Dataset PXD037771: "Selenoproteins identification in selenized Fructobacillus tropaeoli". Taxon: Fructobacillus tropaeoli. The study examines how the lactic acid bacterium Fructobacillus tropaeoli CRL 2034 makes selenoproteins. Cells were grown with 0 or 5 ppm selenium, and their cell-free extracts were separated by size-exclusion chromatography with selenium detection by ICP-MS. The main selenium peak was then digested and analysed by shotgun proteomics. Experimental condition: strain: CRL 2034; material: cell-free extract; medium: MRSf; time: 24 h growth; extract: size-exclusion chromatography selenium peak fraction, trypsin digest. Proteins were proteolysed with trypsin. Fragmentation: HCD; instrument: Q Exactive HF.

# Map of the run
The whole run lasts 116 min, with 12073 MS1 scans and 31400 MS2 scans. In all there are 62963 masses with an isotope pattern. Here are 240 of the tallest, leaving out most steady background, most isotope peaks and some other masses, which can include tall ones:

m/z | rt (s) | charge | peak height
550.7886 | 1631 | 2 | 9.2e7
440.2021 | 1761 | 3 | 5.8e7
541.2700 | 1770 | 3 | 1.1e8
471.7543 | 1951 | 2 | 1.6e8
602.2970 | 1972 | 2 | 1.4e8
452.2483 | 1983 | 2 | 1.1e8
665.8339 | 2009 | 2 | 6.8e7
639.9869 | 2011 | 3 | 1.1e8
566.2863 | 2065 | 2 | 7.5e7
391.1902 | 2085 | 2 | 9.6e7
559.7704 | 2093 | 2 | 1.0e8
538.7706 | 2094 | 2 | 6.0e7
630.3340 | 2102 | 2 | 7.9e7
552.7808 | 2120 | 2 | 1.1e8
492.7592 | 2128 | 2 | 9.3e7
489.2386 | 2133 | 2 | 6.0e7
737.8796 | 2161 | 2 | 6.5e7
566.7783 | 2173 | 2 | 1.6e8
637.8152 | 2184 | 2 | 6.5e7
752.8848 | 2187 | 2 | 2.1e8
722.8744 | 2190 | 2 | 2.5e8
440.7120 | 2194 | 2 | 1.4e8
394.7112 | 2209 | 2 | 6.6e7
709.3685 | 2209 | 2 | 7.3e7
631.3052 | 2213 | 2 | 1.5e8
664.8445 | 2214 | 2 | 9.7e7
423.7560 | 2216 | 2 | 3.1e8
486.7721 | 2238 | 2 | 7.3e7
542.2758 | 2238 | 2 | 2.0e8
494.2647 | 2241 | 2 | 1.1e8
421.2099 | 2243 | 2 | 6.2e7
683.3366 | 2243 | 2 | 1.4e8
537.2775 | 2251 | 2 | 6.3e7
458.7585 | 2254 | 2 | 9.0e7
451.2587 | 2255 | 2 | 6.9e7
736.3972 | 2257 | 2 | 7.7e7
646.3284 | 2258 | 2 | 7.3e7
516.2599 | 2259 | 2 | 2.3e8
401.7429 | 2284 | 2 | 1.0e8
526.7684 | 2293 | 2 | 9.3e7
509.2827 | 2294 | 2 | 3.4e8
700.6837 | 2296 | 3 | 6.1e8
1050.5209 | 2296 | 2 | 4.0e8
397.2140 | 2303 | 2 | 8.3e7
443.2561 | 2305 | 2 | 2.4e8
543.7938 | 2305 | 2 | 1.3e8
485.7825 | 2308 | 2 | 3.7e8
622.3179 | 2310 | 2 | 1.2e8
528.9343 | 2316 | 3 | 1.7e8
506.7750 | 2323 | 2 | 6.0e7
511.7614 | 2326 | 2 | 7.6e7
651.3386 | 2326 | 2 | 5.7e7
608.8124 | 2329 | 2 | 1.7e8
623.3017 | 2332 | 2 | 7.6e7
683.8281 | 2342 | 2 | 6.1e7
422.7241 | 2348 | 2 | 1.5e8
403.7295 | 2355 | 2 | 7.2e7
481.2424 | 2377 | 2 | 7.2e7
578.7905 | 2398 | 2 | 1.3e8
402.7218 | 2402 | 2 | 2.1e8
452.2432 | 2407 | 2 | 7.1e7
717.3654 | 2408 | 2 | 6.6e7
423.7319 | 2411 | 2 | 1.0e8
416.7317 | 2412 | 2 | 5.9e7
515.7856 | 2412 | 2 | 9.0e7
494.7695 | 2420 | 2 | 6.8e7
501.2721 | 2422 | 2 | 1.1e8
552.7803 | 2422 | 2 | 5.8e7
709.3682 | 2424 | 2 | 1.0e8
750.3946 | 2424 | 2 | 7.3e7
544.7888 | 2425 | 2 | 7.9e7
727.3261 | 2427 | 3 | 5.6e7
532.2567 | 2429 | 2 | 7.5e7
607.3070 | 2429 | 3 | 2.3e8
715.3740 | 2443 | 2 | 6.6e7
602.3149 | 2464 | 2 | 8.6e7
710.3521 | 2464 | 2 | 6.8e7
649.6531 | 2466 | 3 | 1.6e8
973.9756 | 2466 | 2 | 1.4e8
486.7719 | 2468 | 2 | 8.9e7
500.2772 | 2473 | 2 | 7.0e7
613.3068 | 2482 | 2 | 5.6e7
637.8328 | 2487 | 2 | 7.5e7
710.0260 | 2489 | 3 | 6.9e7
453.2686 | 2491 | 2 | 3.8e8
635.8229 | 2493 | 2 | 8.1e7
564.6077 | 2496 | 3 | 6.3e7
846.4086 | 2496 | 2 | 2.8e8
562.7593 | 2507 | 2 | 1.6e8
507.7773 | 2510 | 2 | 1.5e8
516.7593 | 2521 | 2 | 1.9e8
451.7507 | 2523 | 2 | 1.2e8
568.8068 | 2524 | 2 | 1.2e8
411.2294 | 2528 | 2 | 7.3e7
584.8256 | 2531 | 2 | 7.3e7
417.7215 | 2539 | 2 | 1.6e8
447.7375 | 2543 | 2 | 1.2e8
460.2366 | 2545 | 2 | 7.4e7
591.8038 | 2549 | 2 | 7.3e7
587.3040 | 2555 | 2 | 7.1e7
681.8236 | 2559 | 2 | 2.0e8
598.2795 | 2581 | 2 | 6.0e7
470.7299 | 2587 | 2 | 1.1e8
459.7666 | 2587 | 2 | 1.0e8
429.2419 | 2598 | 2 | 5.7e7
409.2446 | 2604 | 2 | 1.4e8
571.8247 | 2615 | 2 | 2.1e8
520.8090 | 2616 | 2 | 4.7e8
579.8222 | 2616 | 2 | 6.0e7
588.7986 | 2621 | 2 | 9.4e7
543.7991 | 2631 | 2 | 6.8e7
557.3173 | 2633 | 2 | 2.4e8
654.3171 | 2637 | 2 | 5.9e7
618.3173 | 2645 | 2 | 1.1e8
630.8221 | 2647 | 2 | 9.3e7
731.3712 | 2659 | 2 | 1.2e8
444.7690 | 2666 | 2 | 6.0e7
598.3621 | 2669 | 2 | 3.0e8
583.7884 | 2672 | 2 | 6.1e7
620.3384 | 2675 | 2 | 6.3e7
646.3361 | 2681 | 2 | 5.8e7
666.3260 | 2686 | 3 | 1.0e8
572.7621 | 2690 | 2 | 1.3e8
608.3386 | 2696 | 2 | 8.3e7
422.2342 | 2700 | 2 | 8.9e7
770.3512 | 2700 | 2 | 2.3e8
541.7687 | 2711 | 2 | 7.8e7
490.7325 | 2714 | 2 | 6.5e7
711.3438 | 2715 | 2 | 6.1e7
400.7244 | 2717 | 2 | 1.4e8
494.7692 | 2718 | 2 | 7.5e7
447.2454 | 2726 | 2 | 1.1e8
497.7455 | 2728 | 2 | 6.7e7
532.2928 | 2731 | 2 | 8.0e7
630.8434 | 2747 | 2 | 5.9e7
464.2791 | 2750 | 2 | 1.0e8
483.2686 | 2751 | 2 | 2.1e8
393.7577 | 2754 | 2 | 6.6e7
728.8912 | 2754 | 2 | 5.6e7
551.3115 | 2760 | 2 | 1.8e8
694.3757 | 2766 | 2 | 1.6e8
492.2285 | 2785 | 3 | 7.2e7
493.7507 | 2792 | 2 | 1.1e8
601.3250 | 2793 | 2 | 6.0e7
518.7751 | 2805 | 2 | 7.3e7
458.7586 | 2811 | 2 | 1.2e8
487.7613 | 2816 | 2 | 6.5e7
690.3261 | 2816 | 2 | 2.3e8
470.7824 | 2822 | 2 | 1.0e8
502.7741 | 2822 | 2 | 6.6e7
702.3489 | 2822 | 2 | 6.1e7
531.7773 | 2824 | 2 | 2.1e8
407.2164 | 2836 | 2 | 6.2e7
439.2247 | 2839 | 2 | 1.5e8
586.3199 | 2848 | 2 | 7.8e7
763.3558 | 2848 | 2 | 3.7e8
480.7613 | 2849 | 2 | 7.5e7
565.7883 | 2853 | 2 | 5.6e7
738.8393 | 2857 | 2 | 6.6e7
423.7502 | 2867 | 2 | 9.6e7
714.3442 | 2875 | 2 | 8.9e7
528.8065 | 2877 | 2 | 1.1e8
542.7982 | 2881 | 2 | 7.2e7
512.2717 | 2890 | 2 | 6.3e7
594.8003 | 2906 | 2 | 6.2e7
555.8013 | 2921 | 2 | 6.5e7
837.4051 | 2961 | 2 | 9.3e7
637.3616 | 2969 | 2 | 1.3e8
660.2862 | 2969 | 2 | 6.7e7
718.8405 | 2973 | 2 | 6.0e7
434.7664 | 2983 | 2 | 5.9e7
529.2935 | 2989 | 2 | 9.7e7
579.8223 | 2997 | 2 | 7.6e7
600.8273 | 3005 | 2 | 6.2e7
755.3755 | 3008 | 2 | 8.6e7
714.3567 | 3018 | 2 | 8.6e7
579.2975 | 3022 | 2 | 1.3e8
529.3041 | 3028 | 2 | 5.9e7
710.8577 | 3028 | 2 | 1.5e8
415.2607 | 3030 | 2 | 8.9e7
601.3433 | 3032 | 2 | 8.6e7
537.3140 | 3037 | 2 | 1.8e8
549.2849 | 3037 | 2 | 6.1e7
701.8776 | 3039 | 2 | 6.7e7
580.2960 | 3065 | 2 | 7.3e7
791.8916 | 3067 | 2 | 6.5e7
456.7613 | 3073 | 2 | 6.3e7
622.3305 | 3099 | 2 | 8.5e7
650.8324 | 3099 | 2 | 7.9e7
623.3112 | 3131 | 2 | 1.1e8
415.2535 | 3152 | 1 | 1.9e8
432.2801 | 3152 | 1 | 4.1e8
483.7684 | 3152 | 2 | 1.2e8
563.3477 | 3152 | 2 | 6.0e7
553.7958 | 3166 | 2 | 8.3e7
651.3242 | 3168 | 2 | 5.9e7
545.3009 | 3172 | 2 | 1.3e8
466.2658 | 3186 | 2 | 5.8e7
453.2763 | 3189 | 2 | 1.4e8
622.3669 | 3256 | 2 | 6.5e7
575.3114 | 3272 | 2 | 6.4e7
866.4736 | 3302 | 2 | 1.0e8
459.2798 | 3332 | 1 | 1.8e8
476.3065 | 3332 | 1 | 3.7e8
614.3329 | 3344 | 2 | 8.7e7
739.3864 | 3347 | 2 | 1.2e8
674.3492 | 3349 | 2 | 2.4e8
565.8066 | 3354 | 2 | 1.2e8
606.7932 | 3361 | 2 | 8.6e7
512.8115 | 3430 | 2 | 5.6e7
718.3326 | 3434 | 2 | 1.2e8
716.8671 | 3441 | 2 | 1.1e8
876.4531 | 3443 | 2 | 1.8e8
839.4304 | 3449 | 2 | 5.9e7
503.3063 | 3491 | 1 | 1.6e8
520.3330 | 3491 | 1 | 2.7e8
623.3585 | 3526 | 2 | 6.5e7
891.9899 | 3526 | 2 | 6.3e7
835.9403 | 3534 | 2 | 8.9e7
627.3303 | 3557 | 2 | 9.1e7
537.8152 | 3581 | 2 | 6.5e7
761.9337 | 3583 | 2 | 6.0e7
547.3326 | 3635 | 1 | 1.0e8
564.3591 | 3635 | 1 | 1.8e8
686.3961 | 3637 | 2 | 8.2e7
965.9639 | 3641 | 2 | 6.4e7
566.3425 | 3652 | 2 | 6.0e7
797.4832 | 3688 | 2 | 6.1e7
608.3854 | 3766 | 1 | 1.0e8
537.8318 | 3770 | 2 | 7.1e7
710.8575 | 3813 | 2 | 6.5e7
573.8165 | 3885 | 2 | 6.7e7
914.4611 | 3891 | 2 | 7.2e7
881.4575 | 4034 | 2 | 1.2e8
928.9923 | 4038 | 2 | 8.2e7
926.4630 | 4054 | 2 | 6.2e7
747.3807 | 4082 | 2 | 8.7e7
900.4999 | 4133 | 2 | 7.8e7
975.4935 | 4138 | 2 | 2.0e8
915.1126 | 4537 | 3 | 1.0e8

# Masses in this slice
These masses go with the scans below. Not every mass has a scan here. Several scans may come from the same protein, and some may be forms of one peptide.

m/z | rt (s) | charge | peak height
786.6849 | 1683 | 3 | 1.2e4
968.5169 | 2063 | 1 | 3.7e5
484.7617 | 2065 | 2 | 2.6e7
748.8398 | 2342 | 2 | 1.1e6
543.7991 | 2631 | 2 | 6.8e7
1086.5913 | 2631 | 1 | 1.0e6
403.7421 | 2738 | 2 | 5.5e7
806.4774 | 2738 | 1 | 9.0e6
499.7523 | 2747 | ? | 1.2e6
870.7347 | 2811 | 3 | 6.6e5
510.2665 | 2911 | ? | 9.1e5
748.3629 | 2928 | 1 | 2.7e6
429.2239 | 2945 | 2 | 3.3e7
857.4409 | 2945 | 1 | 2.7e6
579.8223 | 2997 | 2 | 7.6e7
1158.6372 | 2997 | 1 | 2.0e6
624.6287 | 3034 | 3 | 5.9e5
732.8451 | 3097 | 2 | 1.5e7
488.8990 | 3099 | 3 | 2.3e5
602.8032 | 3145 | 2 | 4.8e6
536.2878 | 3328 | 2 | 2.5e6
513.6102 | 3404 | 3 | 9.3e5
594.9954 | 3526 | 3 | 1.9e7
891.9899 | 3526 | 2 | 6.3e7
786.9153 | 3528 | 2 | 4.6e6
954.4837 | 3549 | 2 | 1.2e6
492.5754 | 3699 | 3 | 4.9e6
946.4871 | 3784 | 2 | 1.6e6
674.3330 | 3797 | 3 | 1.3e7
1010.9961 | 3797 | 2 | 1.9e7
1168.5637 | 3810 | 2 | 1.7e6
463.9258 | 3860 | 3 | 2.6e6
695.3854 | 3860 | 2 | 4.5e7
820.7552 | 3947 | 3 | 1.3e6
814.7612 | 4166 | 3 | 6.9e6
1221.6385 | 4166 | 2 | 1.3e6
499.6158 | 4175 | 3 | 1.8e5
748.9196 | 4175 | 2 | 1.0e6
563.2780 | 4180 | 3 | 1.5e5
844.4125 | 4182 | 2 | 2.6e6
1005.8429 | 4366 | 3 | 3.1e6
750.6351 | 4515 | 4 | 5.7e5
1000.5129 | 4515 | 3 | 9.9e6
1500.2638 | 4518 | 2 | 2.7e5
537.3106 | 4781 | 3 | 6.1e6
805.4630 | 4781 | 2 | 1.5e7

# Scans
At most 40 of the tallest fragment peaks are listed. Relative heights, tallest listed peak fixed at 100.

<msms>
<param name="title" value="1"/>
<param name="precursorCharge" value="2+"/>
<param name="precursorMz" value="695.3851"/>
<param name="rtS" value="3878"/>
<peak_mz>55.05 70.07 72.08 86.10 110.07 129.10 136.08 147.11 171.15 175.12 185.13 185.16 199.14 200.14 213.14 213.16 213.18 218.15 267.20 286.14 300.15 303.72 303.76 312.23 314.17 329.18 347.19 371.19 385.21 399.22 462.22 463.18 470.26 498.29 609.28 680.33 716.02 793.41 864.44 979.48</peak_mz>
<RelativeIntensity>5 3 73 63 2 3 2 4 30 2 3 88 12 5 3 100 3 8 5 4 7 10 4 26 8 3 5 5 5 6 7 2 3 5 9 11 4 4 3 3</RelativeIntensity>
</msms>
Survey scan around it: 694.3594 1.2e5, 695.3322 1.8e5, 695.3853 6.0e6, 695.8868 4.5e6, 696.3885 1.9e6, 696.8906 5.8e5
Best candidate: LVVVDALAFDEAK
Probability correct: 99%
From: Large ribosomal subunit protein uL4 (rplD, A0A3F3H028)
Annotated peaks:
72.08 imm. V
86.10 imm. L/I
129.10 y1-H2O
147.11 y1
171.15 internal VV-CO
185.13 internal AL
185.16 a2
199.14 internal VV
200.14 y2-H2O
213.16 b2
218.15 y2
286.14 internal VDA
300.15 internal DAL
312.23 b3
314.17 internal VVD
329.18 y3-H2O
347.19 y3
371.19 internal DALA
385.21 internal VVDA
399.22 internal VDAL
462.22 y4
609.28 y5
680.33 y6
793.41 y7
864.44 y8
979.48 y9

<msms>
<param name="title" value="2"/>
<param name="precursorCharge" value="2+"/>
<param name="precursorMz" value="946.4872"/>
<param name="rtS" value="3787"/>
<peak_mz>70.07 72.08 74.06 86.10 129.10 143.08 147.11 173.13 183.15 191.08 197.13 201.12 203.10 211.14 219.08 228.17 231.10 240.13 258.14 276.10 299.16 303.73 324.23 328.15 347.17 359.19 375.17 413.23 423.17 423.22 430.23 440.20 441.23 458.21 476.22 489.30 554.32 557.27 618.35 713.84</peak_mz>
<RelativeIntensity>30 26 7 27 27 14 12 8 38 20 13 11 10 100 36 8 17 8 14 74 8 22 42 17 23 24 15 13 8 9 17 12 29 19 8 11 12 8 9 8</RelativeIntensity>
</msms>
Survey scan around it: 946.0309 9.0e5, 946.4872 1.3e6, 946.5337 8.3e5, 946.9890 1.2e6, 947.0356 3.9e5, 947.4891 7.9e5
Best candidate: SMGVTVDGVDLTVEGTAIK
Probability correct: 90%
From: Large ribosomal subunit protein uL11 (rplK, A0A3F3H0T5)
Annotated peaks:
72.08 imm. V
74.06 imm. T
86.10 imm. L/I
129.10 y1-H2O
147.11 y1
191.08 a2
219.08 b2
240.13 internal GVT-H2O
258.14 internal GVT
276.10 b3
347.17 a4
375.17 b4
458.21 b5-H2O
476.22 b5
489.30 y5
557.27 b6-H2O
618.35 y6
Apparently also in the isolation window: TEPLLPVNQAVVSIAPDK [z=2] - b2 231.10, b3 328.15, y3 359.19, y4 430.23, b4 441.23, b5 554.32

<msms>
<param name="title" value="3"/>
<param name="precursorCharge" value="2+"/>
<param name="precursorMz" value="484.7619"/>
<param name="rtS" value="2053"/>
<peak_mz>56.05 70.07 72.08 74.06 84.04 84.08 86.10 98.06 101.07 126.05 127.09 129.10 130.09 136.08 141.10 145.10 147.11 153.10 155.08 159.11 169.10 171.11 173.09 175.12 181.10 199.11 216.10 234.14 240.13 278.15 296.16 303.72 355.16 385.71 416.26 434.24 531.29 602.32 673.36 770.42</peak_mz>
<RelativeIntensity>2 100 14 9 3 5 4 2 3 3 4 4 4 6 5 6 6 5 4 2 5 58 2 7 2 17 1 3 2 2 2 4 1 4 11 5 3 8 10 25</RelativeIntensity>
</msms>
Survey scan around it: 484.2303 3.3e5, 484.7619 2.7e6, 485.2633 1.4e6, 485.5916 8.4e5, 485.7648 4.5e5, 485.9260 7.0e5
Best candidate: TPPAADQLR
Probability correct: 99%
From: Large ribosomal subunit protein uL11 (rplK, A0A3F3H0T5)
Annotated peaks:
70.07 imm. P
74.06 a1
84.04 imm. Q-NH3
86.10 imm. L/I
101.07 imm. Q
141.10 internal PA-CO
169.10 internal PA
171.11 a2
175.12 y1
181.10 b2-H2O
199.11 b2
240.13 internal PAA
278.15 b3-H2O
296.16 b3
355.16 internal PAAD
385.71 y7 2+
416.26 y3
434.24 y8 2+
531.29 y4
602.32 y5
673.36 y6
770.42 y7

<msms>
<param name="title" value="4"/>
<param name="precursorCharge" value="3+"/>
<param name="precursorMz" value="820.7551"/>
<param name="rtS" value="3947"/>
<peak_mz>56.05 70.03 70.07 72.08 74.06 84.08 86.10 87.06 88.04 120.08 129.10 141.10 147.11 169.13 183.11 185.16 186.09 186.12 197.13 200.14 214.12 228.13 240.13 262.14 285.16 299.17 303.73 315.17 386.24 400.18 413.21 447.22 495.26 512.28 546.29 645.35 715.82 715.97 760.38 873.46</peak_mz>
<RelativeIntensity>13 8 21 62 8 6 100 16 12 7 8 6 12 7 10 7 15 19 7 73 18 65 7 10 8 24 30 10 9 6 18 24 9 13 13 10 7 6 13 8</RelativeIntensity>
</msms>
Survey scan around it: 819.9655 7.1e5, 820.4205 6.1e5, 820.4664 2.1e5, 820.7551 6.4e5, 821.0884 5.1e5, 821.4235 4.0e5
Best candidate: NLANVQVM(+15.99)TTN(+0.98)GINVLDVVNADK via the M+1 peak
Probability correct: 70%
Other contenders: NLANVQVM(+15.99)TTNGIN(+0.98)VLDVVNADK via the M+1 peak, probability 15%
From: Large ribosomal subunit protein uL4 (rplD, A0A3F3H028)
Annotated peaks for the leading candidate:
72.08 imm. V
74.06 y1 2+
84.08 imm. K-NH3
86.10 imm. L/I
87.06 a1
88.04 imm. D
129.10 y1-H2O
147.11 y1
186.09 internal AN
186.12 internal NV-CO
200.14 a2
214.12 internal NV
228.13 b2
262.14 y2
285.16 internal ANV
299.17 b3
315.17 y3-H2O
400.18 internal N(+0.98)GIN
413.21 b4
447.22 y4
495.26 b5-NH3
512.28 b5
546.29 y5
645.35 y6
760.38 y7
873.46 y8

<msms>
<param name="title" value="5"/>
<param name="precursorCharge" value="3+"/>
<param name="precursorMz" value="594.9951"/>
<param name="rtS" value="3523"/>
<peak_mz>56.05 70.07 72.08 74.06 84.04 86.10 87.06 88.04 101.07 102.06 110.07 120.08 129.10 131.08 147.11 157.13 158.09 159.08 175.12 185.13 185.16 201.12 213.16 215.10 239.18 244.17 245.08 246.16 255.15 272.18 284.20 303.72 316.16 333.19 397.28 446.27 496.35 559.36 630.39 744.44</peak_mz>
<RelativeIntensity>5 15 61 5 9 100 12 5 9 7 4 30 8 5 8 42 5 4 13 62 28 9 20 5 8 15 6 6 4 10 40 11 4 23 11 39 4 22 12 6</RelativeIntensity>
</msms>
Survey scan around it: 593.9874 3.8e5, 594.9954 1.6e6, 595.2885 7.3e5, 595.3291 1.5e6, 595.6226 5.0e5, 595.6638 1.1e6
Best candidate: ALVIVDEGNQNALLSAR
Probability correct: 99%
From: Large ribosomal subunit protein uL4 (rplD, A0A3F3H028)
Annotated peaks:
72.08 imm. V
84.04 imm. E-H2O
86.10 imm. L/I
87.06 imm. N
88.04 imm. D
101.07 imm. Q
102.06 imm. E
131.08 internal SA-CO
157.13 a2
158.09 y1-NH3
159.08 internal SA
175.12 y1
185.13 b2
185.16 internal LV-CO
201.12 internal LS
213.16 internal LV
215.10 internal VD
245.08 internal DE
246.16 y2
284.20 b3
316.16 y3-NH3
333.19 y3
397.28 b4
446.27 y4
496.35 b5
559.36 y5
630.39 y6
744.44 y7

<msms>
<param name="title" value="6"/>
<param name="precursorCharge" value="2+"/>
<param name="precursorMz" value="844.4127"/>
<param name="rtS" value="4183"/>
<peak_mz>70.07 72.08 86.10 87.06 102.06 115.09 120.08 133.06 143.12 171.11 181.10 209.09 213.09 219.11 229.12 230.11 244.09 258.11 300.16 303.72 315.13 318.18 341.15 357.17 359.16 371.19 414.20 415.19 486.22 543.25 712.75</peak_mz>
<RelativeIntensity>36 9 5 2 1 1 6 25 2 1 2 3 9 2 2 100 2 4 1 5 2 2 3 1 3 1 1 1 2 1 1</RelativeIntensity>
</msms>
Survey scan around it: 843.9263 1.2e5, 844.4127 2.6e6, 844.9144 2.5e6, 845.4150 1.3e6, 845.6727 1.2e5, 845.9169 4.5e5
Best candidate: AADLDLNEAVFAVEPN
Probability correct: 90%
From: Large ribosomal subunit protein uL4 (rplD, A0A3F3H028)
Annotated peaks:
70.07 imm. P
72.08 imm. V
86.10 imm. L/I
87.06 imm. N
102.06 imm. E
115.09 a2
120.08 imm. F
133.06 y1
143.12 internal AV-CO
171.11 internal AV
213.09 y2-NH3
219.11 internal FA
229.12 internal DL
230.11 y2
244.09 internal NE
258.11 b3
300.16 internal ADL
315.13 internal NEA
318.18 internal AVF
341.15 y3-H2O
357.17 internal LNE
359.16 y3
371.19 b4
414.20 internal NEAV
415.19 internal ADLD
486.22 b5

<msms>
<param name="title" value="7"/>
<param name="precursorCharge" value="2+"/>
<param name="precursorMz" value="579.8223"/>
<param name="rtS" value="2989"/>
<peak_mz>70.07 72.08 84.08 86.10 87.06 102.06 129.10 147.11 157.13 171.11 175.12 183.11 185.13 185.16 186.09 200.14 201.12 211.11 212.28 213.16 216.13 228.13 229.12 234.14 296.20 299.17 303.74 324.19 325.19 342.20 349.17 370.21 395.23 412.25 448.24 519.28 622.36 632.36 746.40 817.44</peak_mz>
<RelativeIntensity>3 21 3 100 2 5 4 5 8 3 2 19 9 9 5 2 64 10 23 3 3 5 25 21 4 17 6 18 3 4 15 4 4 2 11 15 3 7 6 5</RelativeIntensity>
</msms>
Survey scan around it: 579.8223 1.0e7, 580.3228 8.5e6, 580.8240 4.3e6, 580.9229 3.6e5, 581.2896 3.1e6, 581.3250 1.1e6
Best candidate: EVLANLAVDSK
Probability correct: 99%
From: Large ribosomal subunit protein uL4 (rplD, A0A3F3H028)
Annotated peaks:
72.08 imm. V
84.08 imm. K-NH3
86.10 imm. L/I
87.06 imm. N
102.06 a1
129.10 y1-H2O
147.11 y1
157.13 internal LA-CO
171.11 internal AV
185.13 internal LA
185.16 internal VL-CO
186.09 internal AN
200.14 internal NL-CO
201.12 a2
211.11 b2-H2O
213.16 internal VL
216.13 y2-H2O
228.13 internal NL
229.12 b2
234.14 y2
299.17 internal LAN
324.19 b3-H2O
342.20 b3
349.17 y3
370.21 internal ANLA
395.23 b4-H2O
412.25 internal LANL
448.24 y4
519.28 y5
622.36 b6-H2O
632.36 y6
746.40 y7
817.44 y8

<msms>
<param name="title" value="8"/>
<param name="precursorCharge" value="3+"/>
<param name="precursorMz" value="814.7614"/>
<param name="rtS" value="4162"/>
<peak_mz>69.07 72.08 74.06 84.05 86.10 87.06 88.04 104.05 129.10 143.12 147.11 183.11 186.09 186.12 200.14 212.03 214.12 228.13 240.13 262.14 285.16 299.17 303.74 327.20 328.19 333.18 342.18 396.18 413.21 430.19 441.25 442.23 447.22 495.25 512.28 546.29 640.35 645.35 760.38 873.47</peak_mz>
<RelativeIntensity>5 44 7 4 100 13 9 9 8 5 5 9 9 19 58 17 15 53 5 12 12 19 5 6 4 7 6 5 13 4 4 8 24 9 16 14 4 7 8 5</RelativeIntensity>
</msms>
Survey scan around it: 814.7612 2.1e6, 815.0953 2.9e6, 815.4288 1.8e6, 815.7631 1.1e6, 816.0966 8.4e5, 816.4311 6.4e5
Best candidate: NLANVQVMTTNGINVLDVVNADK
Probability correct: 99%
From: Large ribosomal subunit protein uL4 (rplD, A0A3F3H028)
Annotated peaks:
72.08 imm. V
74.06 y1 2+
84.05 imm. Q-NH3
86.10 imm. L/I
87.06 a1
88.04 imm. D
104.05 imm. M
129.10 y1-H2O
147.11 y1
186.09 internal AN
186.12 internal NV-CO
200.14 a2
214.12 internal NV
228.13 b2
262.14 y2
285.16 internal ANV
299.17 b3
327.20 internal VQV
328.19 internal VLD
333.18 y3
342.18 internal NVQ
396.18 b4-NH3
413.21 b4
430.19 y4-NH3
441.25 internal NVQV
442.23 internal NVLD
447.22 y4
495.25 b5-NH3
512.28 b5
546.29 y5
645.35 y6
760.38 y7
873.47 y8

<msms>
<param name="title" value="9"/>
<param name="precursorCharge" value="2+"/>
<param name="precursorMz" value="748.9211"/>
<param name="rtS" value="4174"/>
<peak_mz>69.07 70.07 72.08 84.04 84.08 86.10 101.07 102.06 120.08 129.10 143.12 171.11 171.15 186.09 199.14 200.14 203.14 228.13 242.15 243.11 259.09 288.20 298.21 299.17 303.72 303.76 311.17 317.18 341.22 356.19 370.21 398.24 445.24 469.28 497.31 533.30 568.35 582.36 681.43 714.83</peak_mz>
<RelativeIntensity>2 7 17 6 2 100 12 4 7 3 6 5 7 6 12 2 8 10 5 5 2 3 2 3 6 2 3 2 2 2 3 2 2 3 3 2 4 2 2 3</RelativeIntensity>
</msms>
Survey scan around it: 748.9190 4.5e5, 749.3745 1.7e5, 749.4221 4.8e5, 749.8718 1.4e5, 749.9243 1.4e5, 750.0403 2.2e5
Best candidate: VVVQAAIEEIQGGLA
Probability correct: 99%
From: Large ribosomal subunit protein uL4 (rplD, A0A3F3H028)
Annotated peaks:
72.08 imm. V
84.04 imm. E-H2O
86.10 imm. L/I
101.07 imm. Q
102.06 imm. E
143.12 internal GL-CO
171.11 internal GL
171.15 a2
186.09 internal QG
199.14 b2
200.14 internal VQ-CO
203.14 y2
228.13 internal VQ
242.15 y3-H2O
243.11 internal QGG
259.09 internal EE
298.21 b3
299.17 y4-H2O
317.18 y4
356.19 internal IQGG
370.21 internal VQAA
398.24 internal VVQA
445.24 y5
497.31 b5
568.35 b6
681.43 b7

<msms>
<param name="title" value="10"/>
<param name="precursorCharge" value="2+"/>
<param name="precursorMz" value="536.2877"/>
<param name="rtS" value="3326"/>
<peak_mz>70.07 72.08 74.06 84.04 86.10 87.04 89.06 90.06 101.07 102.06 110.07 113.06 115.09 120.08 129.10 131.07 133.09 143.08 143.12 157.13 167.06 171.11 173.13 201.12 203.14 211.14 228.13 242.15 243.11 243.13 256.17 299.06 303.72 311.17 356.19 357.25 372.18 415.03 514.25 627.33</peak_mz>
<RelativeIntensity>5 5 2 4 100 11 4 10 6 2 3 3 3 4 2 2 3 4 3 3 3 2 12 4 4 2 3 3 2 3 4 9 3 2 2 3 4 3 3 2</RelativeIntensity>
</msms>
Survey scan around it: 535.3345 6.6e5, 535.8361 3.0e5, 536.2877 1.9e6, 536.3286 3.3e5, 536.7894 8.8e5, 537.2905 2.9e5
Relative to scan 9, the neutral mass is about 425.27 Da lighter. Recurring here: scan 9's y2. Moved by the same mass: that scan's b6 to 143.08 (b2 here), b7 to 256.17 (b3 here).
Best candidate: AAIEEIQGGLA
Probability correct: 70%
From: Large ribosomal subunit protein uL4 (rplD, A0A3F3H028), if the peptide is right
Annotated peaks:
84.04 imm. E-H2O
86.10 imm. L/I
90.06 y1
101.07 imm. Q
102.06 imm. E
115.09 a2
143.08 b2
143.12 internal GL-CO
171.11 internal GL
203.14 y2
228.13 internal GGL
242.15 y3-H2O
243.11 internal QGG
243.13 internal IE
256.17 b3
356.19 internal IQGG
372.18 internal IEE
514.25 b5
627.33 b6

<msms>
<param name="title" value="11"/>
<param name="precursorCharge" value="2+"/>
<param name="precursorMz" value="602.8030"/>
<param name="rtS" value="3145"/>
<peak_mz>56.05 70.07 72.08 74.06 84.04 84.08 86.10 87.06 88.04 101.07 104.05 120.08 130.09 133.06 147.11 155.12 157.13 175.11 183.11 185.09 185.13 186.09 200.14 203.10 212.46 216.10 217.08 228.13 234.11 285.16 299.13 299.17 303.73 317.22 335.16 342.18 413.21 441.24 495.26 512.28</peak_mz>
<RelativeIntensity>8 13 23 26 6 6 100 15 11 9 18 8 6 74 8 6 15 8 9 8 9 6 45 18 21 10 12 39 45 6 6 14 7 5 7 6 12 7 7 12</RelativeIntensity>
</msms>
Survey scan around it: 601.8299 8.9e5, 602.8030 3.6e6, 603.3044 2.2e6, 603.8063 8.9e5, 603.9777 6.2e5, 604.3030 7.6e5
Against scan 8, the neutral mass is about 1237.67 Da lighter. Recurring here: that scan's b2, b3, b4 and b5.
Best candidate: NLANVQVMTTN
Probability correct: 99%
From: Large ribosomal subunit protein uL4 (rplD, A0A3F3H028)
Annotated peaks:
72.08 imm. V
74.06 imm. T
84.04 imm. Q-NH3
86.10 imm. L/I
87.06 a1
101.07 imm. Q
104.05 imm. M
133.06 y1
157.13 internal LA-CO
175.11 internal TT-CO
185.09 internal TT-H2O
185.13 internal LA
186.09 internal AN
200.14 a2
203.10 internal TT
216.10 y2-H2O
217.08 y2-NH3
228.13 b2
234.11 y2
285.16 internal ANV
299.17 b3
335.16 y3
342.18 internal NVQ
413.21 b4
441.24 internal NVQV
495.26 b5-NH3
512.28 b5

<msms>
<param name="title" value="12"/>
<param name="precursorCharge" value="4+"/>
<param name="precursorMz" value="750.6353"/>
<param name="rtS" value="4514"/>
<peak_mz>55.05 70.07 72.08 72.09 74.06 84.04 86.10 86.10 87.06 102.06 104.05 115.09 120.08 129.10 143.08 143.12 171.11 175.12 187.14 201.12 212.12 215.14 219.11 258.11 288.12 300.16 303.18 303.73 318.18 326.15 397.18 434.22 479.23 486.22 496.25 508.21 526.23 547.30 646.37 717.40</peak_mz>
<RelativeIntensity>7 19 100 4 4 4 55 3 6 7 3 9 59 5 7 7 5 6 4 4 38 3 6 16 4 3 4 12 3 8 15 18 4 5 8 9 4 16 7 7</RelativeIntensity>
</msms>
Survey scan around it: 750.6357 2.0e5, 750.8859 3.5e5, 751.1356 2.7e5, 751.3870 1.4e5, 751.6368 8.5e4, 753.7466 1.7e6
Best candidate: AADLDLNEAVFAVEPNNAVITDAVLMQR
Probability correct: 90%
From: Large ribosomal subunit protein uL4 (rplD, A0A3F3H028)
Annotated peaks:
70.07 imm. P
72.08 imm. V
74.06 imm. T
84.04 imm. E-H2O
86.10 imm. L/I
87.06 imm. N
102.06 imm. E
104.05 imm. M
115.09 a2
120.08 imm. F
143.08 b2
143.12 internal AV-CO
171.11 internal AV
175.12 y1
187.14 internal IT-CO
215.14 internal IT
219.11 internal FA
258.11 b3
288.12 internal TDA
300.16 internal ADL
303.18 y2
318.18 internal AVF
326.15 internal PNN
397.18 internal PNNA
434.22 y3
486.22 b5
496.25 internal PNNAV
547.30 y4
646.37 y5
717.40 y6

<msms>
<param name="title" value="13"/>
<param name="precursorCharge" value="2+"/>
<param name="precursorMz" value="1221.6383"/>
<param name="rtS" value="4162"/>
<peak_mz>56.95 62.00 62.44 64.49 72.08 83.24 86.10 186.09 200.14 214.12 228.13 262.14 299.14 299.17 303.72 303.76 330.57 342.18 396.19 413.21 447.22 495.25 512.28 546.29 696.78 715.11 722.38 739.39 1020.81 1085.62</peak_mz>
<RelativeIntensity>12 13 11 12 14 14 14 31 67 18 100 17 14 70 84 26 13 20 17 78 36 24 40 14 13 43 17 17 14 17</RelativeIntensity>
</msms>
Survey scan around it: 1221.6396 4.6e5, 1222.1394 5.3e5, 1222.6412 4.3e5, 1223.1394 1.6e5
The same neutral mass as scan 8, at another charge and at about the same time. The peaks in common include that scan's b2, b3, b4, b5, y2, y4 and y5.
Best candidate: NLANVQVMTTNGINVLDVVNADK
Probability correct: 90%
From: Large ribosomal subunit protein uL4 (rplD, A0A3F3H028)
Annotated peaks:
72.08 imm. V
86.10 imm. L/I
186.09 internal AN
200.14 a2
214.12 internal NV
228.13 b2
262.14 y2
299.17 b3
342.18 internal NVQ
413.21 b4
447.22 y4
495.25 b5-NH3
512.28 b5
546.29 y5
722.38 b7-NH3

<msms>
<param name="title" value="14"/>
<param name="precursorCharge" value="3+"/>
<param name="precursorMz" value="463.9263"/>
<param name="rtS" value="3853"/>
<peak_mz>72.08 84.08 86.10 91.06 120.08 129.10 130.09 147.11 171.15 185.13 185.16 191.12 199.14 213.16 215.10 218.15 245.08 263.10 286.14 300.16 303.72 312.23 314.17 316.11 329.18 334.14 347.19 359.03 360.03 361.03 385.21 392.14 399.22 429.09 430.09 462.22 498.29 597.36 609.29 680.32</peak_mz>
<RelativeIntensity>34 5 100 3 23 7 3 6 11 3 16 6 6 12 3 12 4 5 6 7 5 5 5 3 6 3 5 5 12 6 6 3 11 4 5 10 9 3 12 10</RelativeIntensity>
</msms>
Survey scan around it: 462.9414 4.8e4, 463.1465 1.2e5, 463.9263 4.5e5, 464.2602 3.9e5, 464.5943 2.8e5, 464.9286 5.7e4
Same neutral mass as scan 1, at another charge and at about the same time. The peaks in common include scan 1's b2, b3, y1, y2, y3, y4, y5 and y6.
Best candidate: LVVVDALAFDEAK
Probability correct: 99%
From: Large ribosomal subunit protein uL4 (rplD, A0A3F3H028)
Annotated peaks:
72.08 imm. V
84.08 imm. K-NH3
86.10 imm. L/I
120.08 imm. F
129.10 y1-H2O
130.09 y1-NH3
147.11 y1
171.15 internal VV-CO
185.13 internal AL
185.16 a2
199.14 internal VV
213.16 b2
215.10 internal VD
218.15 y2
245.08 internal DE
263.10 internal FD
286.14 internal VDA
300.16 internal DAL
312.23 b3
314.17 internal VVD
316.11 internal DEA
329.18 y3-H2O
334.14 internal AFD
347.19 y3
385.21 internal VVDA
392.14 internal FDE
399.22 internal VDAL
462.22 y4
597.36 b6
609.29 y5
680.32 y6

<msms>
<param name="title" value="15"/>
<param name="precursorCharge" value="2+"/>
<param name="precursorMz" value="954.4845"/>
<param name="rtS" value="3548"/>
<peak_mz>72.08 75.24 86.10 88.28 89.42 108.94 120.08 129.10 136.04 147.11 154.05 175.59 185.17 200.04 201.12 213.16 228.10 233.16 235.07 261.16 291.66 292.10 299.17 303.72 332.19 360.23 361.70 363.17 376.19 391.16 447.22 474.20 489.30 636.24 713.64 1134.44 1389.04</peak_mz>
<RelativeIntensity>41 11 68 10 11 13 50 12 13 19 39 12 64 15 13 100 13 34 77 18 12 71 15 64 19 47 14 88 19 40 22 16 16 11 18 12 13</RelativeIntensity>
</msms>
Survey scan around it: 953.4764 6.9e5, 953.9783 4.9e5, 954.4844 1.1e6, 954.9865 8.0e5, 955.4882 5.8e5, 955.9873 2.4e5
Against scan 2, this peptide measures about 15.99 Da heavier. The peaks in common include that scan's y1 and y5. Shifted by that mass: scan 2's b2 to 235.07, b3 to 292.10, b4 to 391.16.
Best candidate: SM(+15.99)GVTVDGVDLTVEGTAIK
Probability correct: 90%
From: Large ribosomal subunit protein uL11 (rplK, A0A3F3H0T5)
Annotated peaks:
72.08 imm. V
86.10 imm. L/I
129.10 y1-H2O
147.11 y1
228.10 b3-CH4SO
235.07 b2
292.10 b3
363.17 a4
391.16 b4
474.20 b5-H2O
489.30 y5

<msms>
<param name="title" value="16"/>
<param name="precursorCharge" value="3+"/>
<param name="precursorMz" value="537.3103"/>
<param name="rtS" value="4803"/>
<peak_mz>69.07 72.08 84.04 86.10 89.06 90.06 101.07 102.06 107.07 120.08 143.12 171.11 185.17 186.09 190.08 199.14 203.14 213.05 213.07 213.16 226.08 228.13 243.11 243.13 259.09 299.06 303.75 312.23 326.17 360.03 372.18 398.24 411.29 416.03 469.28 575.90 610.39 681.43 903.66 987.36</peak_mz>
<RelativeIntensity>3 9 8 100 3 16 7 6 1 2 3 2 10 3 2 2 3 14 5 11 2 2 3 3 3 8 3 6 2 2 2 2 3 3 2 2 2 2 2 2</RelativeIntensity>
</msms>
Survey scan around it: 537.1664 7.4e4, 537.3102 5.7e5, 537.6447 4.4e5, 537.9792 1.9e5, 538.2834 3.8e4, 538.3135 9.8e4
Against scan 9, this peptide measures about 113.08 Da heavier. Recurring here: scan 9's y2. Shifted by that mass: scan 9's b2 to 312.23 (b3 here), b3 to 411.29 (b4 here), b5 to 610.39 (b6 here), b6 to 681.43 (b7 here).
Best candidate: LVVVQAAIEEIQGGLA
Probability correct: 90%
From: Large ribosomal subunit protein uL4 (rplD, A0A3F3H028)
Annotated peaks:
72.08 imm. V
84.04 imm. E-H2O
86.10 imm. L/I
90.06 y1
101.07 imm. Q
102.06 imm. E
143.12 internal GL-CO
171.11 internal GL
185.17 a2
186.09 internal QG
199.14 internal VV
203.14 y2
213.16 b2
228.13 internal VQ
243.11 internal QGG
243.13 internal IE
259.09 internal EE
312.23 b3
372.18 internal IEE
398.24 internal VVQA
411.29 b4
610.39 b6
681.43 b7

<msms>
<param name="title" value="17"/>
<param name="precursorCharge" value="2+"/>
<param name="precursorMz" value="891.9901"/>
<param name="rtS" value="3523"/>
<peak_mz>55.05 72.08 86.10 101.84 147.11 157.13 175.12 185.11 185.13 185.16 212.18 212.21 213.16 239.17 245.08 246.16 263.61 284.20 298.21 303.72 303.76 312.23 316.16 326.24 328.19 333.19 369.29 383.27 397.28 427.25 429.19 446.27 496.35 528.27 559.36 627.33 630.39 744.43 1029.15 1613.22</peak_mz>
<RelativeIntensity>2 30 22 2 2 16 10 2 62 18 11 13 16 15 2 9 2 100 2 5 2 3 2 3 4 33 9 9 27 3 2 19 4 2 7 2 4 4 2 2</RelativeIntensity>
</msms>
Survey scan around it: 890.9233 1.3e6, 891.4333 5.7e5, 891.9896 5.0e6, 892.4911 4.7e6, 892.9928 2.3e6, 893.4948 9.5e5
Same neutral mass as scan 5, at another charge and at about the same time. Shared peaks include that scan's b5, y1, y2, y3, y4, y5, y6 and y7.
Best candidate: ALVIVDEGNQNALLSAR
Probability correct: 99%
From: Large ribosomal subunit protein uL4 (rplD, A0A3F3H028)
Annotated peaks:
72.08 imm. V
86.10 imm. L/I
157.13 a2
175.12 y1
185.13 b2
185.16 internal LV-CO
213.16 internal LV
245.08 internal DE
246.16 y2
284.20 b3
298.21 internal ALL
312.23 internal VIV
316.16 y3-NH3
326.24 internal LVI
328.19 internal IVD
333.19 y3
369.29 a4
397.28 b4
427.25 internal VIVD
446.27 y4
496.35 b5
559.36 y5
630.39 y6
744.43 y7

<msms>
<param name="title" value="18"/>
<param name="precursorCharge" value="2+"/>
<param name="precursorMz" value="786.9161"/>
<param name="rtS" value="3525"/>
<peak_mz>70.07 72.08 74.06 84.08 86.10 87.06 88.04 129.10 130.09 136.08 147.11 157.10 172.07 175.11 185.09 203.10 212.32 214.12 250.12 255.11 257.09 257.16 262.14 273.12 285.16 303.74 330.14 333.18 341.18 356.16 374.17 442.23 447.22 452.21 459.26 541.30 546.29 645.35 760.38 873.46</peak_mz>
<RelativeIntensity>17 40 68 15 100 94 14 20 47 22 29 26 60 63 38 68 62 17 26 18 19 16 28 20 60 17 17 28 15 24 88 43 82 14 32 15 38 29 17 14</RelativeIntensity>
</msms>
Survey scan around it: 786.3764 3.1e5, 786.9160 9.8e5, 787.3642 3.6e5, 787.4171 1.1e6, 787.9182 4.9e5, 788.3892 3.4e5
Compared with scan 13, this peptide measures about 869.44 Da lighter. The peaks in common include scan 13's y2, y4 and y5.
Best candidate: TTNGINVLDVVNADK
Probability correct: 99%
From: Large ribosomal subunit protein uL4 (rplD, A0A3F3H028)
Annotated peaks:
72.08 imm. V
74.06 a1
84.08 imm. K-NH3
86.10 imm. L/I
87.06 imm. N
88.04 imm. D
129.10 y1-H2O
130.09 y1-NH3
147.11 y1
172.07 internal NG
175.11 a2
185.09 b2-H2O
203.10 b2
214.12 internal NV
255.11 internal TNG-H2O
262.14 y2
273.12 internal TNG
285.16 internal NGI
333.18 y3
356.16 b4-H2O
374.17 b4
442.23 internal NVLD
447.22 y4
546.29 y5
645.35 y6
760.38 y7

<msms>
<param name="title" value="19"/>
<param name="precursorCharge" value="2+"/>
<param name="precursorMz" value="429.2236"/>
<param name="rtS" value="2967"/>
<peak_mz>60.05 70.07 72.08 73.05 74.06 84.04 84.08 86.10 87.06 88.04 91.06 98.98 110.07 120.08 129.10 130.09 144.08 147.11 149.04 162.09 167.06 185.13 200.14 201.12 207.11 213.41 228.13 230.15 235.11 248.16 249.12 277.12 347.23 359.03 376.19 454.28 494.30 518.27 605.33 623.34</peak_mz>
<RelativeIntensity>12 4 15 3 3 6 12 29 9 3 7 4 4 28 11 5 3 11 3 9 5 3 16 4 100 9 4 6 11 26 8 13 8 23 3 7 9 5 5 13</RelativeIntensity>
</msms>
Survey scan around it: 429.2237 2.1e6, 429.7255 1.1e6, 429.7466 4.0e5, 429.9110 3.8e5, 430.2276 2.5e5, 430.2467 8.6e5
Best candidate: SFEFVTK
Probability correct: 99%
From: Large ribosomal subunit protein uL11 (rplK, A0A3F3H0T5)
Annotated peaks:
60.05 a1
72.08 imm. V
74.06 imm. T
84.04 imm. E-H2O
84.08 imm. K-NH3
120.08 imm. F
129.10 y1-H2O
130.09 y1-NH3
147.11 y1
201.12 internal VT
207.11 a2
230.15 y2-H2O
235.11 b2
248.16 y2
249.12 internal FE-CO
277.12 internal FE
347.23 y3
376.19 internal EFV
494.30 y4
605.33 y5-H2O
623.34 y5

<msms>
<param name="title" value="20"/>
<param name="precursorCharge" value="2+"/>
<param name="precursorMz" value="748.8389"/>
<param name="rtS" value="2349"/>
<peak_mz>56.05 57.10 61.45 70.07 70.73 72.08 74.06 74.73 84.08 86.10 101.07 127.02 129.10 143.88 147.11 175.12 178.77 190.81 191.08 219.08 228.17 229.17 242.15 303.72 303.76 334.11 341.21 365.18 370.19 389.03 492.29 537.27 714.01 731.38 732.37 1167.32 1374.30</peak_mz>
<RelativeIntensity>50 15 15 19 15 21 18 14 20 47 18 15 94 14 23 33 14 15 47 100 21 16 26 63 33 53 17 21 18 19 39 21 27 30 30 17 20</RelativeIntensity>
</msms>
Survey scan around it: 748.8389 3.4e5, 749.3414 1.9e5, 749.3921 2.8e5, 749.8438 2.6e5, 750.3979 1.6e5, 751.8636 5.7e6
Best candidate: M(+15.99)ADLNANDVTAAM(+15.99)K
Probability correct: 90%
From: Large ribosomal subunit protein uL11 (rplK, A0A3F3H0T5)
Annotated peaks:
72.08 imm. V
74.06 imm. T
84.08 imm. K-NH3
86.10 imm. L/I
129.10 y1-H2O
147.11 y1
191.08 a2
219.08 b2
334.11 b3
365.18 y3
537.27 y5

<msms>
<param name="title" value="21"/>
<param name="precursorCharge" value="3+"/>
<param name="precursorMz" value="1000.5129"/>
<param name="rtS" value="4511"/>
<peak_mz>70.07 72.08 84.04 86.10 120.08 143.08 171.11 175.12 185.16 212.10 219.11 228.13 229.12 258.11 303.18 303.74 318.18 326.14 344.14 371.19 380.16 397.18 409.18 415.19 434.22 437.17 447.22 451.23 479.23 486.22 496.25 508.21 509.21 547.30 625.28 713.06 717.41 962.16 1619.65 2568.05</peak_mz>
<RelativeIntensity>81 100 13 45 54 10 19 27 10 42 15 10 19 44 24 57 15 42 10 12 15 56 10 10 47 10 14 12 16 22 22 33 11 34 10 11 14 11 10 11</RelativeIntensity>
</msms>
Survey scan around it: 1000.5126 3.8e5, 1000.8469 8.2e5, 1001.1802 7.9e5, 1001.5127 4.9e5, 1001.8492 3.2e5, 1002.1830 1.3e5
The same neutral mass as scan 12, in a different charge state and at about the same time. The peaks in common include that scan's b2, b3, b5, y1, y2, y3, y4 and y6.
Best candidate: AADLDLNEAVFAVEPNNAVITDAVLMQR
Probability correct: 90%
From: Large ribosomal subunit protein uL4 (rplD, A0A3F3H028)
Annotated peaks:
70.07 imm. P
72.08 imm. V
84.04 imm. E-H2O
86.10 imm. L/I
120.08 imm. F
143.08 b2
171.11 internal AV
175.12 y1
212.10 internal PN
219.11 internal FA
228.13 internal LN
229.12 internal DL
258.11 b3
303.18 y2
318.18 internal AVF
326.14 internal PNN
344.14 internal DLD
371.19 b4
397.18 internal PNNA
434.22 y3
447.22 internal EAVF
486.22 b5
496.25 internal PNNAV
547.30 y4
717.41 y6

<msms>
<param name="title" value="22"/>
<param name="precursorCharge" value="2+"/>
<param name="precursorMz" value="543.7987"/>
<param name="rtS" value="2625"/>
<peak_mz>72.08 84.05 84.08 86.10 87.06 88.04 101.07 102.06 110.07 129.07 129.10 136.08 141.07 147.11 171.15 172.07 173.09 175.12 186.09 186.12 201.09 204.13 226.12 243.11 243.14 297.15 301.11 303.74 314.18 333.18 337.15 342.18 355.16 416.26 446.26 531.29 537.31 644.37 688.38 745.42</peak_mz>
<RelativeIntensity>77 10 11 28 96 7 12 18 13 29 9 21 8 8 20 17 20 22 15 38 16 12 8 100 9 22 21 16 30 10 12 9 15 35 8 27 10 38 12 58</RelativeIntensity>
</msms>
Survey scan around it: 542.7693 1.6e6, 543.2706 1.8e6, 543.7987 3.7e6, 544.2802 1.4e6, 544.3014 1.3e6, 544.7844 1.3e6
Best candidate: AGNVTLDQIR
Probability correct: 99%
From: Large ribosomal subunit protein uL11 (rplK, A0A3F3H0T5)
Annotated peaks:
72.08 imm. V
84.05 imm. Q-NH3
86.10 imm. L/I
87.06 imm. N
88.04 imm. D
101.07 a2
129.07 b2
172.07 internal GN
175.12 y1
243.11 b3
314.18 a4
342.18 b4
416.26 y3
531.29 y4
644.37 y5
745.42 y6

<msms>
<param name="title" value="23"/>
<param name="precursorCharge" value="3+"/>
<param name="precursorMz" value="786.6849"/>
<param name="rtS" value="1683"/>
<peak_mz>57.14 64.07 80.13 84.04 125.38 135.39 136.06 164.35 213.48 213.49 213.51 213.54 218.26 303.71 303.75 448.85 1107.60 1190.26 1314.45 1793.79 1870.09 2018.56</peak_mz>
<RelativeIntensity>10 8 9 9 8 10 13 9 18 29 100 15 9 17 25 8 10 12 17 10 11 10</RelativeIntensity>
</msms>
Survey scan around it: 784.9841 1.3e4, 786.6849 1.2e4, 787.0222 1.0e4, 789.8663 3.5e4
Best candidate: no peptide assigned

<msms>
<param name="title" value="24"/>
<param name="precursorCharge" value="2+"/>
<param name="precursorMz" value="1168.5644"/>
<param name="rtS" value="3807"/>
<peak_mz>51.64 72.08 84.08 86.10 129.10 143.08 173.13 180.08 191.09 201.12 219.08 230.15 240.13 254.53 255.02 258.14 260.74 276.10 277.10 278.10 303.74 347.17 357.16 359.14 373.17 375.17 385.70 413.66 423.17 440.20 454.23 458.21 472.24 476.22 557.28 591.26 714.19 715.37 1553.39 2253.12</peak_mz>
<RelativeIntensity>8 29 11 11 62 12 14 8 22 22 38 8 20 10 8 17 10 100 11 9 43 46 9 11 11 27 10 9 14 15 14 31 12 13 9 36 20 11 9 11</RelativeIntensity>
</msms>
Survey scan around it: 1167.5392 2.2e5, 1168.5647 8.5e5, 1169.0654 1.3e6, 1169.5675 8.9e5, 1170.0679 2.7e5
Relative to scan 2, this peptide measures about 444.15 Da heavier. The peaks in common include that scan's b2, b3, b4 and b5. Shifted by that mass: that scan's y1 to 591.26 (y5 here).
Best candidate: SMGVTVDGVDLTVEGTAIKEDAE
Probability correct: 60%
From: Large ribosomal subunit protein uL11 (rplK, A0A3F3H0T5), if the peptide is right
Annotated peaks:
72.08 imm. V
84.08 imm. K-NH3
86.10 imm. L/I
173.13 internal VT-CO
191.09 a2
201.12 internal VT
219.08 b2
230.15 internal KE-CO
240.13 internal KE-H2O
258.14 internal KE
276.10 b3
347.17 a4
357.16 b4-H2O
373.17 internal KED
375.17 b4
458.21 b5-H2O
476.22 b5
557.28 b6-H2O
591.26 y5

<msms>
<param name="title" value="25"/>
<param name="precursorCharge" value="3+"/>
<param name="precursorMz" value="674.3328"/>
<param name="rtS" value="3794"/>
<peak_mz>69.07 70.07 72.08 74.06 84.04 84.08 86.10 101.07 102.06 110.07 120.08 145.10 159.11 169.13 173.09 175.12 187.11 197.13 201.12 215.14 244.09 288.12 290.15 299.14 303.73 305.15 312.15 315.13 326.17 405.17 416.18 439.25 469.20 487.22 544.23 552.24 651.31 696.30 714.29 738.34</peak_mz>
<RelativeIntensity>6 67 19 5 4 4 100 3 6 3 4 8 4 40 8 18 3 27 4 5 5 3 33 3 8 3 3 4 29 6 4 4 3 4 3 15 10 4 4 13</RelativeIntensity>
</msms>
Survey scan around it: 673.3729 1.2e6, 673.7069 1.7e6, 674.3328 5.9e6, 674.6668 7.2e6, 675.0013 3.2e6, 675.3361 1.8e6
Best candidate: TADQAGSTIPVEISVFDDR
Probability correct: 99%
From: Large ribosomal subunit protein uL11 (rplK, A0A3F3H0T5)
Annotated peaks:
70.07 imm. P
72.08 imm. V
74.06 a1
84.04 imm. E-H2O
86.10 imm. L/I
101.07 imm. Q
102.06 imm. E
120.08 imm. F
145.10 a2
159.11 internal SV-CO
169.13 internal PV-CO
173.09 b2
175.12 y1
187.11 internal SV
197.13 internal PV
201.12 internal IS
215.14 internal TI
244.09 internal DQ
288.12 b3
290.15 y2
315.13 internal ADQ
326.17 internal PVE
405.17 y3
416.18 b4
439.25 internal IPVE
469.20 b5-H2O
487.22 b5
544.23 b6
552.24 y4
651.31 y5
738.34 y6

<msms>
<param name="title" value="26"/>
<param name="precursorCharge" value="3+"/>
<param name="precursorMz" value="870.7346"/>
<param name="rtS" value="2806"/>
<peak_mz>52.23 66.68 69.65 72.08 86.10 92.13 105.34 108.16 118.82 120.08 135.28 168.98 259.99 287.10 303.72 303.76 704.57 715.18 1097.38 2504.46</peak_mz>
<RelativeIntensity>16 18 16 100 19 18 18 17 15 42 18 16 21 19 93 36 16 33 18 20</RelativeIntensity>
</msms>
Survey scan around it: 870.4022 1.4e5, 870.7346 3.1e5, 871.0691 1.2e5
Best candidate: no peptide assigned

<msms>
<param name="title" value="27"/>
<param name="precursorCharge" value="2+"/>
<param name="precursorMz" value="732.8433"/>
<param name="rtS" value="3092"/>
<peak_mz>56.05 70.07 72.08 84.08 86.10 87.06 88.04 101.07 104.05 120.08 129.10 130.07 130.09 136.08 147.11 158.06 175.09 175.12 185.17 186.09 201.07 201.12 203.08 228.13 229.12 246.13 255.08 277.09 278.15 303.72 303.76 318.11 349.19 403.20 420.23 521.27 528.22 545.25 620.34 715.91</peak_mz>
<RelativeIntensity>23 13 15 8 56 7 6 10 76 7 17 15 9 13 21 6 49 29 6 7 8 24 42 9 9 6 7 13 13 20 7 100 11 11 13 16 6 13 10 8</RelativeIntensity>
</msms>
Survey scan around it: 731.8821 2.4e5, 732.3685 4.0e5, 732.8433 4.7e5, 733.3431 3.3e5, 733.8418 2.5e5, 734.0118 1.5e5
Best candidate: MADLNANDVTAAMK
Probability correct: 99%
From: Large ribosomal subunit protein uL11 (rplK, A0A3F3H0T5)
Annotated peaks:
72.08 imm. V
84.08 imm. K-NH3
86.10 imm. L/I
87.06 imm. N
88.04 imm. D
104.05 imm. M
129.10 y1-H2O
130.09 y1-NH3
147.11 y1
175.09 a2
186.09 internal NA
201.12 internal VT
203.08 b2
228.13 internal LN
229.12 internal DL
278.15 y2
318.11 b3
349.19 y3
403.20 y4-NH3
420.23 y4
521.27 y5
620.34 y6

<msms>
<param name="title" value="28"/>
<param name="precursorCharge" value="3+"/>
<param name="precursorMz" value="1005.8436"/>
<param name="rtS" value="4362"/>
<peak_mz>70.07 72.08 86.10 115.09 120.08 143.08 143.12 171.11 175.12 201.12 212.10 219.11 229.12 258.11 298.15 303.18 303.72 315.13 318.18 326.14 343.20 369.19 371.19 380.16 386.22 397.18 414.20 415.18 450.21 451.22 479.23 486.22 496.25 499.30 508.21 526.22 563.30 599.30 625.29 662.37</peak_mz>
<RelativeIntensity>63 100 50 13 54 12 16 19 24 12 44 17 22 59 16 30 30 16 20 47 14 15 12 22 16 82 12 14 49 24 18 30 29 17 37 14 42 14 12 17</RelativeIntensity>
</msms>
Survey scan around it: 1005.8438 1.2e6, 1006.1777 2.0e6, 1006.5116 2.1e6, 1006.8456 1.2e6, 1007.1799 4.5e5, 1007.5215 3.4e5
Against scan 21, this peptide measures about 15.99 Da heavier. Recurring here: that scan's b2, b3, b4, b5, y1 and y2. Moved by the same mass: that scan's y3 to 450.21, y4 to 563.30.
Best candidate: AADLDLNEAVFAVEPNNAVITDAVLM(+15.99)QR
Probability correct: 90%
From: Large ribosomal subunit protein uL4 (rplD, A0A3F3H028)
Annotated peaks:
70.07 imm. P
72.08 imm. V
86.10 imm. L/I
115.09 a2
120.08 imm. F
143.08 b2
143.12 internal AV-CO
171.11 internal AV
175.12 y1
201.12 internal DL-CO
212.10 internal PN
219.11 internal FA
229.12 internal DL
258.11 b3
303.18 y2
315.13 internal NEA
318.18 internal AVF
326.14 internal PNN
343.20 a4
371.19 b4
386.22 y3-CH4SO
397.18 internal PNNA
414.20 internal NEAV
415.18 internal ADLD
450.21 y3
486.22 b5
496.25 internal PNNAV
499.30 y4-CH4SO
563.30 y4
599.30 b6
662.37 y5

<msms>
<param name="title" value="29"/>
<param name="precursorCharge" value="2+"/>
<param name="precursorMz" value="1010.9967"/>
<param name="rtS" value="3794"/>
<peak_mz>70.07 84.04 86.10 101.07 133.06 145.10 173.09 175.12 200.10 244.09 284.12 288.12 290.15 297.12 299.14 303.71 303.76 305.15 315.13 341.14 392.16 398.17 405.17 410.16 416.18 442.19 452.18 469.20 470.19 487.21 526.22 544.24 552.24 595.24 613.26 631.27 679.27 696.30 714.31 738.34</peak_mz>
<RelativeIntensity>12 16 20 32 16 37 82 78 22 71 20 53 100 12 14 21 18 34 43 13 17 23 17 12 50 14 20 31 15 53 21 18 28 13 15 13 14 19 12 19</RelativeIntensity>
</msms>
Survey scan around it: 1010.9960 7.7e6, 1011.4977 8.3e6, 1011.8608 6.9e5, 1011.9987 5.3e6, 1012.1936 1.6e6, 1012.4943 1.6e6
The same neutral mass as scan 25, in a different charge state and at about the same time. Recurring here: scan 25's b4, b5, b6, y1, y2, y3, y4 and y6.
Best candidate: TADQAGSTIPVEISVFDDR
Probability correct: 99%
From: Large ribosomal subunit protein uL11 (rplK, A0A3F3H0T5)
Annotated peaks:
70.07 imm. P
84.04 imm. E-H2O
86.10 imm. L/I
101.07 imm. Q
145.10 a2
173.09 b2
175.12 y1
200.10 internal QA
244.09 internal DQ
288.12 b3
290.15 y2
315.13 internal ADQ
398.17 b4-H2O
405.17 y3
416.18 b4
469.20 b5-H2O
470.19 b5-NH3
487.21 b5
526.22 b6-H2O
544.24 b6
552.24 y4
613.26 b7-H2O
631.27 b7
714.31 b8-H2O
738.34 y6

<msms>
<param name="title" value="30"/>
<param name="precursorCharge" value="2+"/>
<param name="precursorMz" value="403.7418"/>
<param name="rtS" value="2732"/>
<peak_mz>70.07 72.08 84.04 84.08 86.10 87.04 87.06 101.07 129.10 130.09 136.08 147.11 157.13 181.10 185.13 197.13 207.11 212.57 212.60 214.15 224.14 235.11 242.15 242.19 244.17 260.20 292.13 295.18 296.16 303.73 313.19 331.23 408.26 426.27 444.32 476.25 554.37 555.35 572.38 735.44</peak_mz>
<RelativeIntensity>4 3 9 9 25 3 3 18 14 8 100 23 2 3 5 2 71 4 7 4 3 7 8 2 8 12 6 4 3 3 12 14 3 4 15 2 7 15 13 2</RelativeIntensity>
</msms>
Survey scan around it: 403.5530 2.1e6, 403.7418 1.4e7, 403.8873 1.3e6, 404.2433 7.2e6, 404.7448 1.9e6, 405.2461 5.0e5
Best candidate: AYQLALK
Probability correct: 99%
From: Large ribosomal subunit protein uL4 (rplD, A0A3F3H028)
Annotated peaks:
84.04 imm. Q-NH3
84.08 imm. K-NH3
86.10 imm. L/I
101.07 imm. Q
129.10 y1-H2O
130.09 y1-NH3
136.08 imm. Y
147.11 y1
157.13 internal LA-CO
185.13 internal LA
207.11 a2
214.15 internal QL-CO
235.11 b2
242.15 internal QL
242.19 y2-H2O
260.20 y2
292.13 internal YQ
313.19 internal QLA
331.23 y3
426.27 internal QLAL
444.32 y4
476.25 b4
555.35 y5-NH3
572.38 y5
735.44 y6

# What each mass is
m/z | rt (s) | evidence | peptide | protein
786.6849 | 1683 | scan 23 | no label | -
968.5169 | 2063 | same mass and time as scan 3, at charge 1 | TPPAADQLR | rplK
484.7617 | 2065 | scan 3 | TPPAADQLR | rplK
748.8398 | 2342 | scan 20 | M(+15.99)ADLNANDVTAAM(+15.99)K | rplK
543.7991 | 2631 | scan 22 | AGNVTLDQIR | rplK
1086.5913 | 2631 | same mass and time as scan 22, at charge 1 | AGNVTLDQIR | rplK
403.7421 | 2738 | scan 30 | AYQLALK | rplD
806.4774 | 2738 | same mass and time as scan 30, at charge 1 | AYQLALK | rplD
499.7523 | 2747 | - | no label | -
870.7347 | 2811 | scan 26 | no label | -
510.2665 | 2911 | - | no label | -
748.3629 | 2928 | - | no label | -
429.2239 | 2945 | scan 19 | SFEFVTK | rplK
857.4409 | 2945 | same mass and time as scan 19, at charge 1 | SFEFVTK | rplK
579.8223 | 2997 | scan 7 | EVLANLAVDSK | rplD
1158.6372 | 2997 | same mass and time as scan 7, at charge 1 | EVLANLAVDSK | rplD
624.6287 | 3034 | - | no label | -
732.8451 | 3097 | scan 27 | MADLNANDVTAAMK | rplK
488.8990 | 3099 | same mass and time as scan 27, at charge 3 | MADLNANDVTAAMK | rplK
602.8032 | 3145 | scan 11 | NLANVQVMTTN | rplD
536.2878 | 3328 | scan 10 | AAIEEIQGGLA (uncertain) | rplD, if the peptide is right
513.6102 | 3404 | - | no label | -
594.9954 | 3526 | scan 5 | ALVIVDEGNQNALLSAR | rplD
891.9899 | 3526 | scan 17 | ALVIVDEGNQNALLSAR | rplD
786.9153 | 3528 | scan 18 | TTNGINVLDVVNADK | rplD
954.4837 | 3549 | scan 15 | SM(+15.99)GVTVDGVDLTVEGTAIK | rplK
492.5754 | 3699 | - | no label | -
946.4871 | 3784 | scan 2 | SMGVTVDGVDLTVEGTAIK | rplK
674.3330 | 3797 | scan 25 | TADQAGSTIPVEISVFDDR | rplK
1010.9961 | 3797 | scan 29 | TADQAGSTIPVEISVFDDR | rplK
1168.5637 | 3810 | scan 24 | SMGVTVDGVDLTVEGTAIKEDAE (uncertain) | rplK, if the peptide is right
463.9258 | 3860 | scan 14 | LVVVDALAFDEAK | rplD
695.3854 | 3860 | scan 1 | LVVVDALAFDEAK | rplD
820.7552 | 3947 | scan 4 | NLANVQVM(+15.99)TTN(+0.98)GINVLDVVNADK via the M+1 peak (uncertain) | rplD
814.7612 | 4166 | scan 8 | NLANVQVMTTNGINVLDVVNADK | rplD
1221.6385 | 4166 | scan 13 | NLANVQVMTTNGINVLDVVNADK | rplD
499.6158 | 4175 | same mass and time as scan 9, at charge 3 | VVVQAAIEEIQGGLA | rplD
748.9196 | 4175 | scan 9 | VVVQAAIEEIQGGLA | rplD
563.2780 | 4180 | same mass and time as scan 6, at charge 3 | AADLDLNEAVFAVEPN | rplD
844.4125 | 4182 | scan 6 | AADLDLNEAVFAVEPN | rplD
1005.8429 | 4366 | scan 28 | AADLDLNEAVFAVEPNNAVITDAVLM(+15.99)QR | rplD
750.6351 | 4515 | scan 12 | AADLDLNEAVFAVEPNNAVITDAVLMQR | rplD
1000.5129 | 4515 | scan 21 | AADLDLNEAVFAVEPNNAVITDAVLMQR | rplD
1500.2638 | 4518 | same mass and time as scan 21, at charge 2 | AADLDLNEAVFAVEPNNAVITDAVLMQR | rplD
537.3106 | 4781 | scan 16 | LVVVQAAIEEIQGGLA | rplD
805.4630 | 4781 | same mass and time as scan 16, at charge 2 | LVVVQAAIEEIQGGLA | rplD

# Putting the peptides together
- Scans 1, 4, 5, 6, 7, 8, 9, 11, 12, 13, 14, 16, 17, 18, 21, 28 and 30: 11 peptides of Large ribosomal subunit protein uL4 (rplD, A0A3F3H028). These scans cover residues 14-41, 105-111, 123-135 and 141-207 of its 207 residues. Scan 10 may belong here too.
- Scans 2, 3, 15, 19, 20, 22, 25, 27 and 29: 6 peptides of Large ribosomal subunit protein uL11 (rplK, A0A3F3H0T5). These scans cover residues 46-80, 95-104, 111-124 and 132-150 of its 154 residues. Scan 24 may belong here too.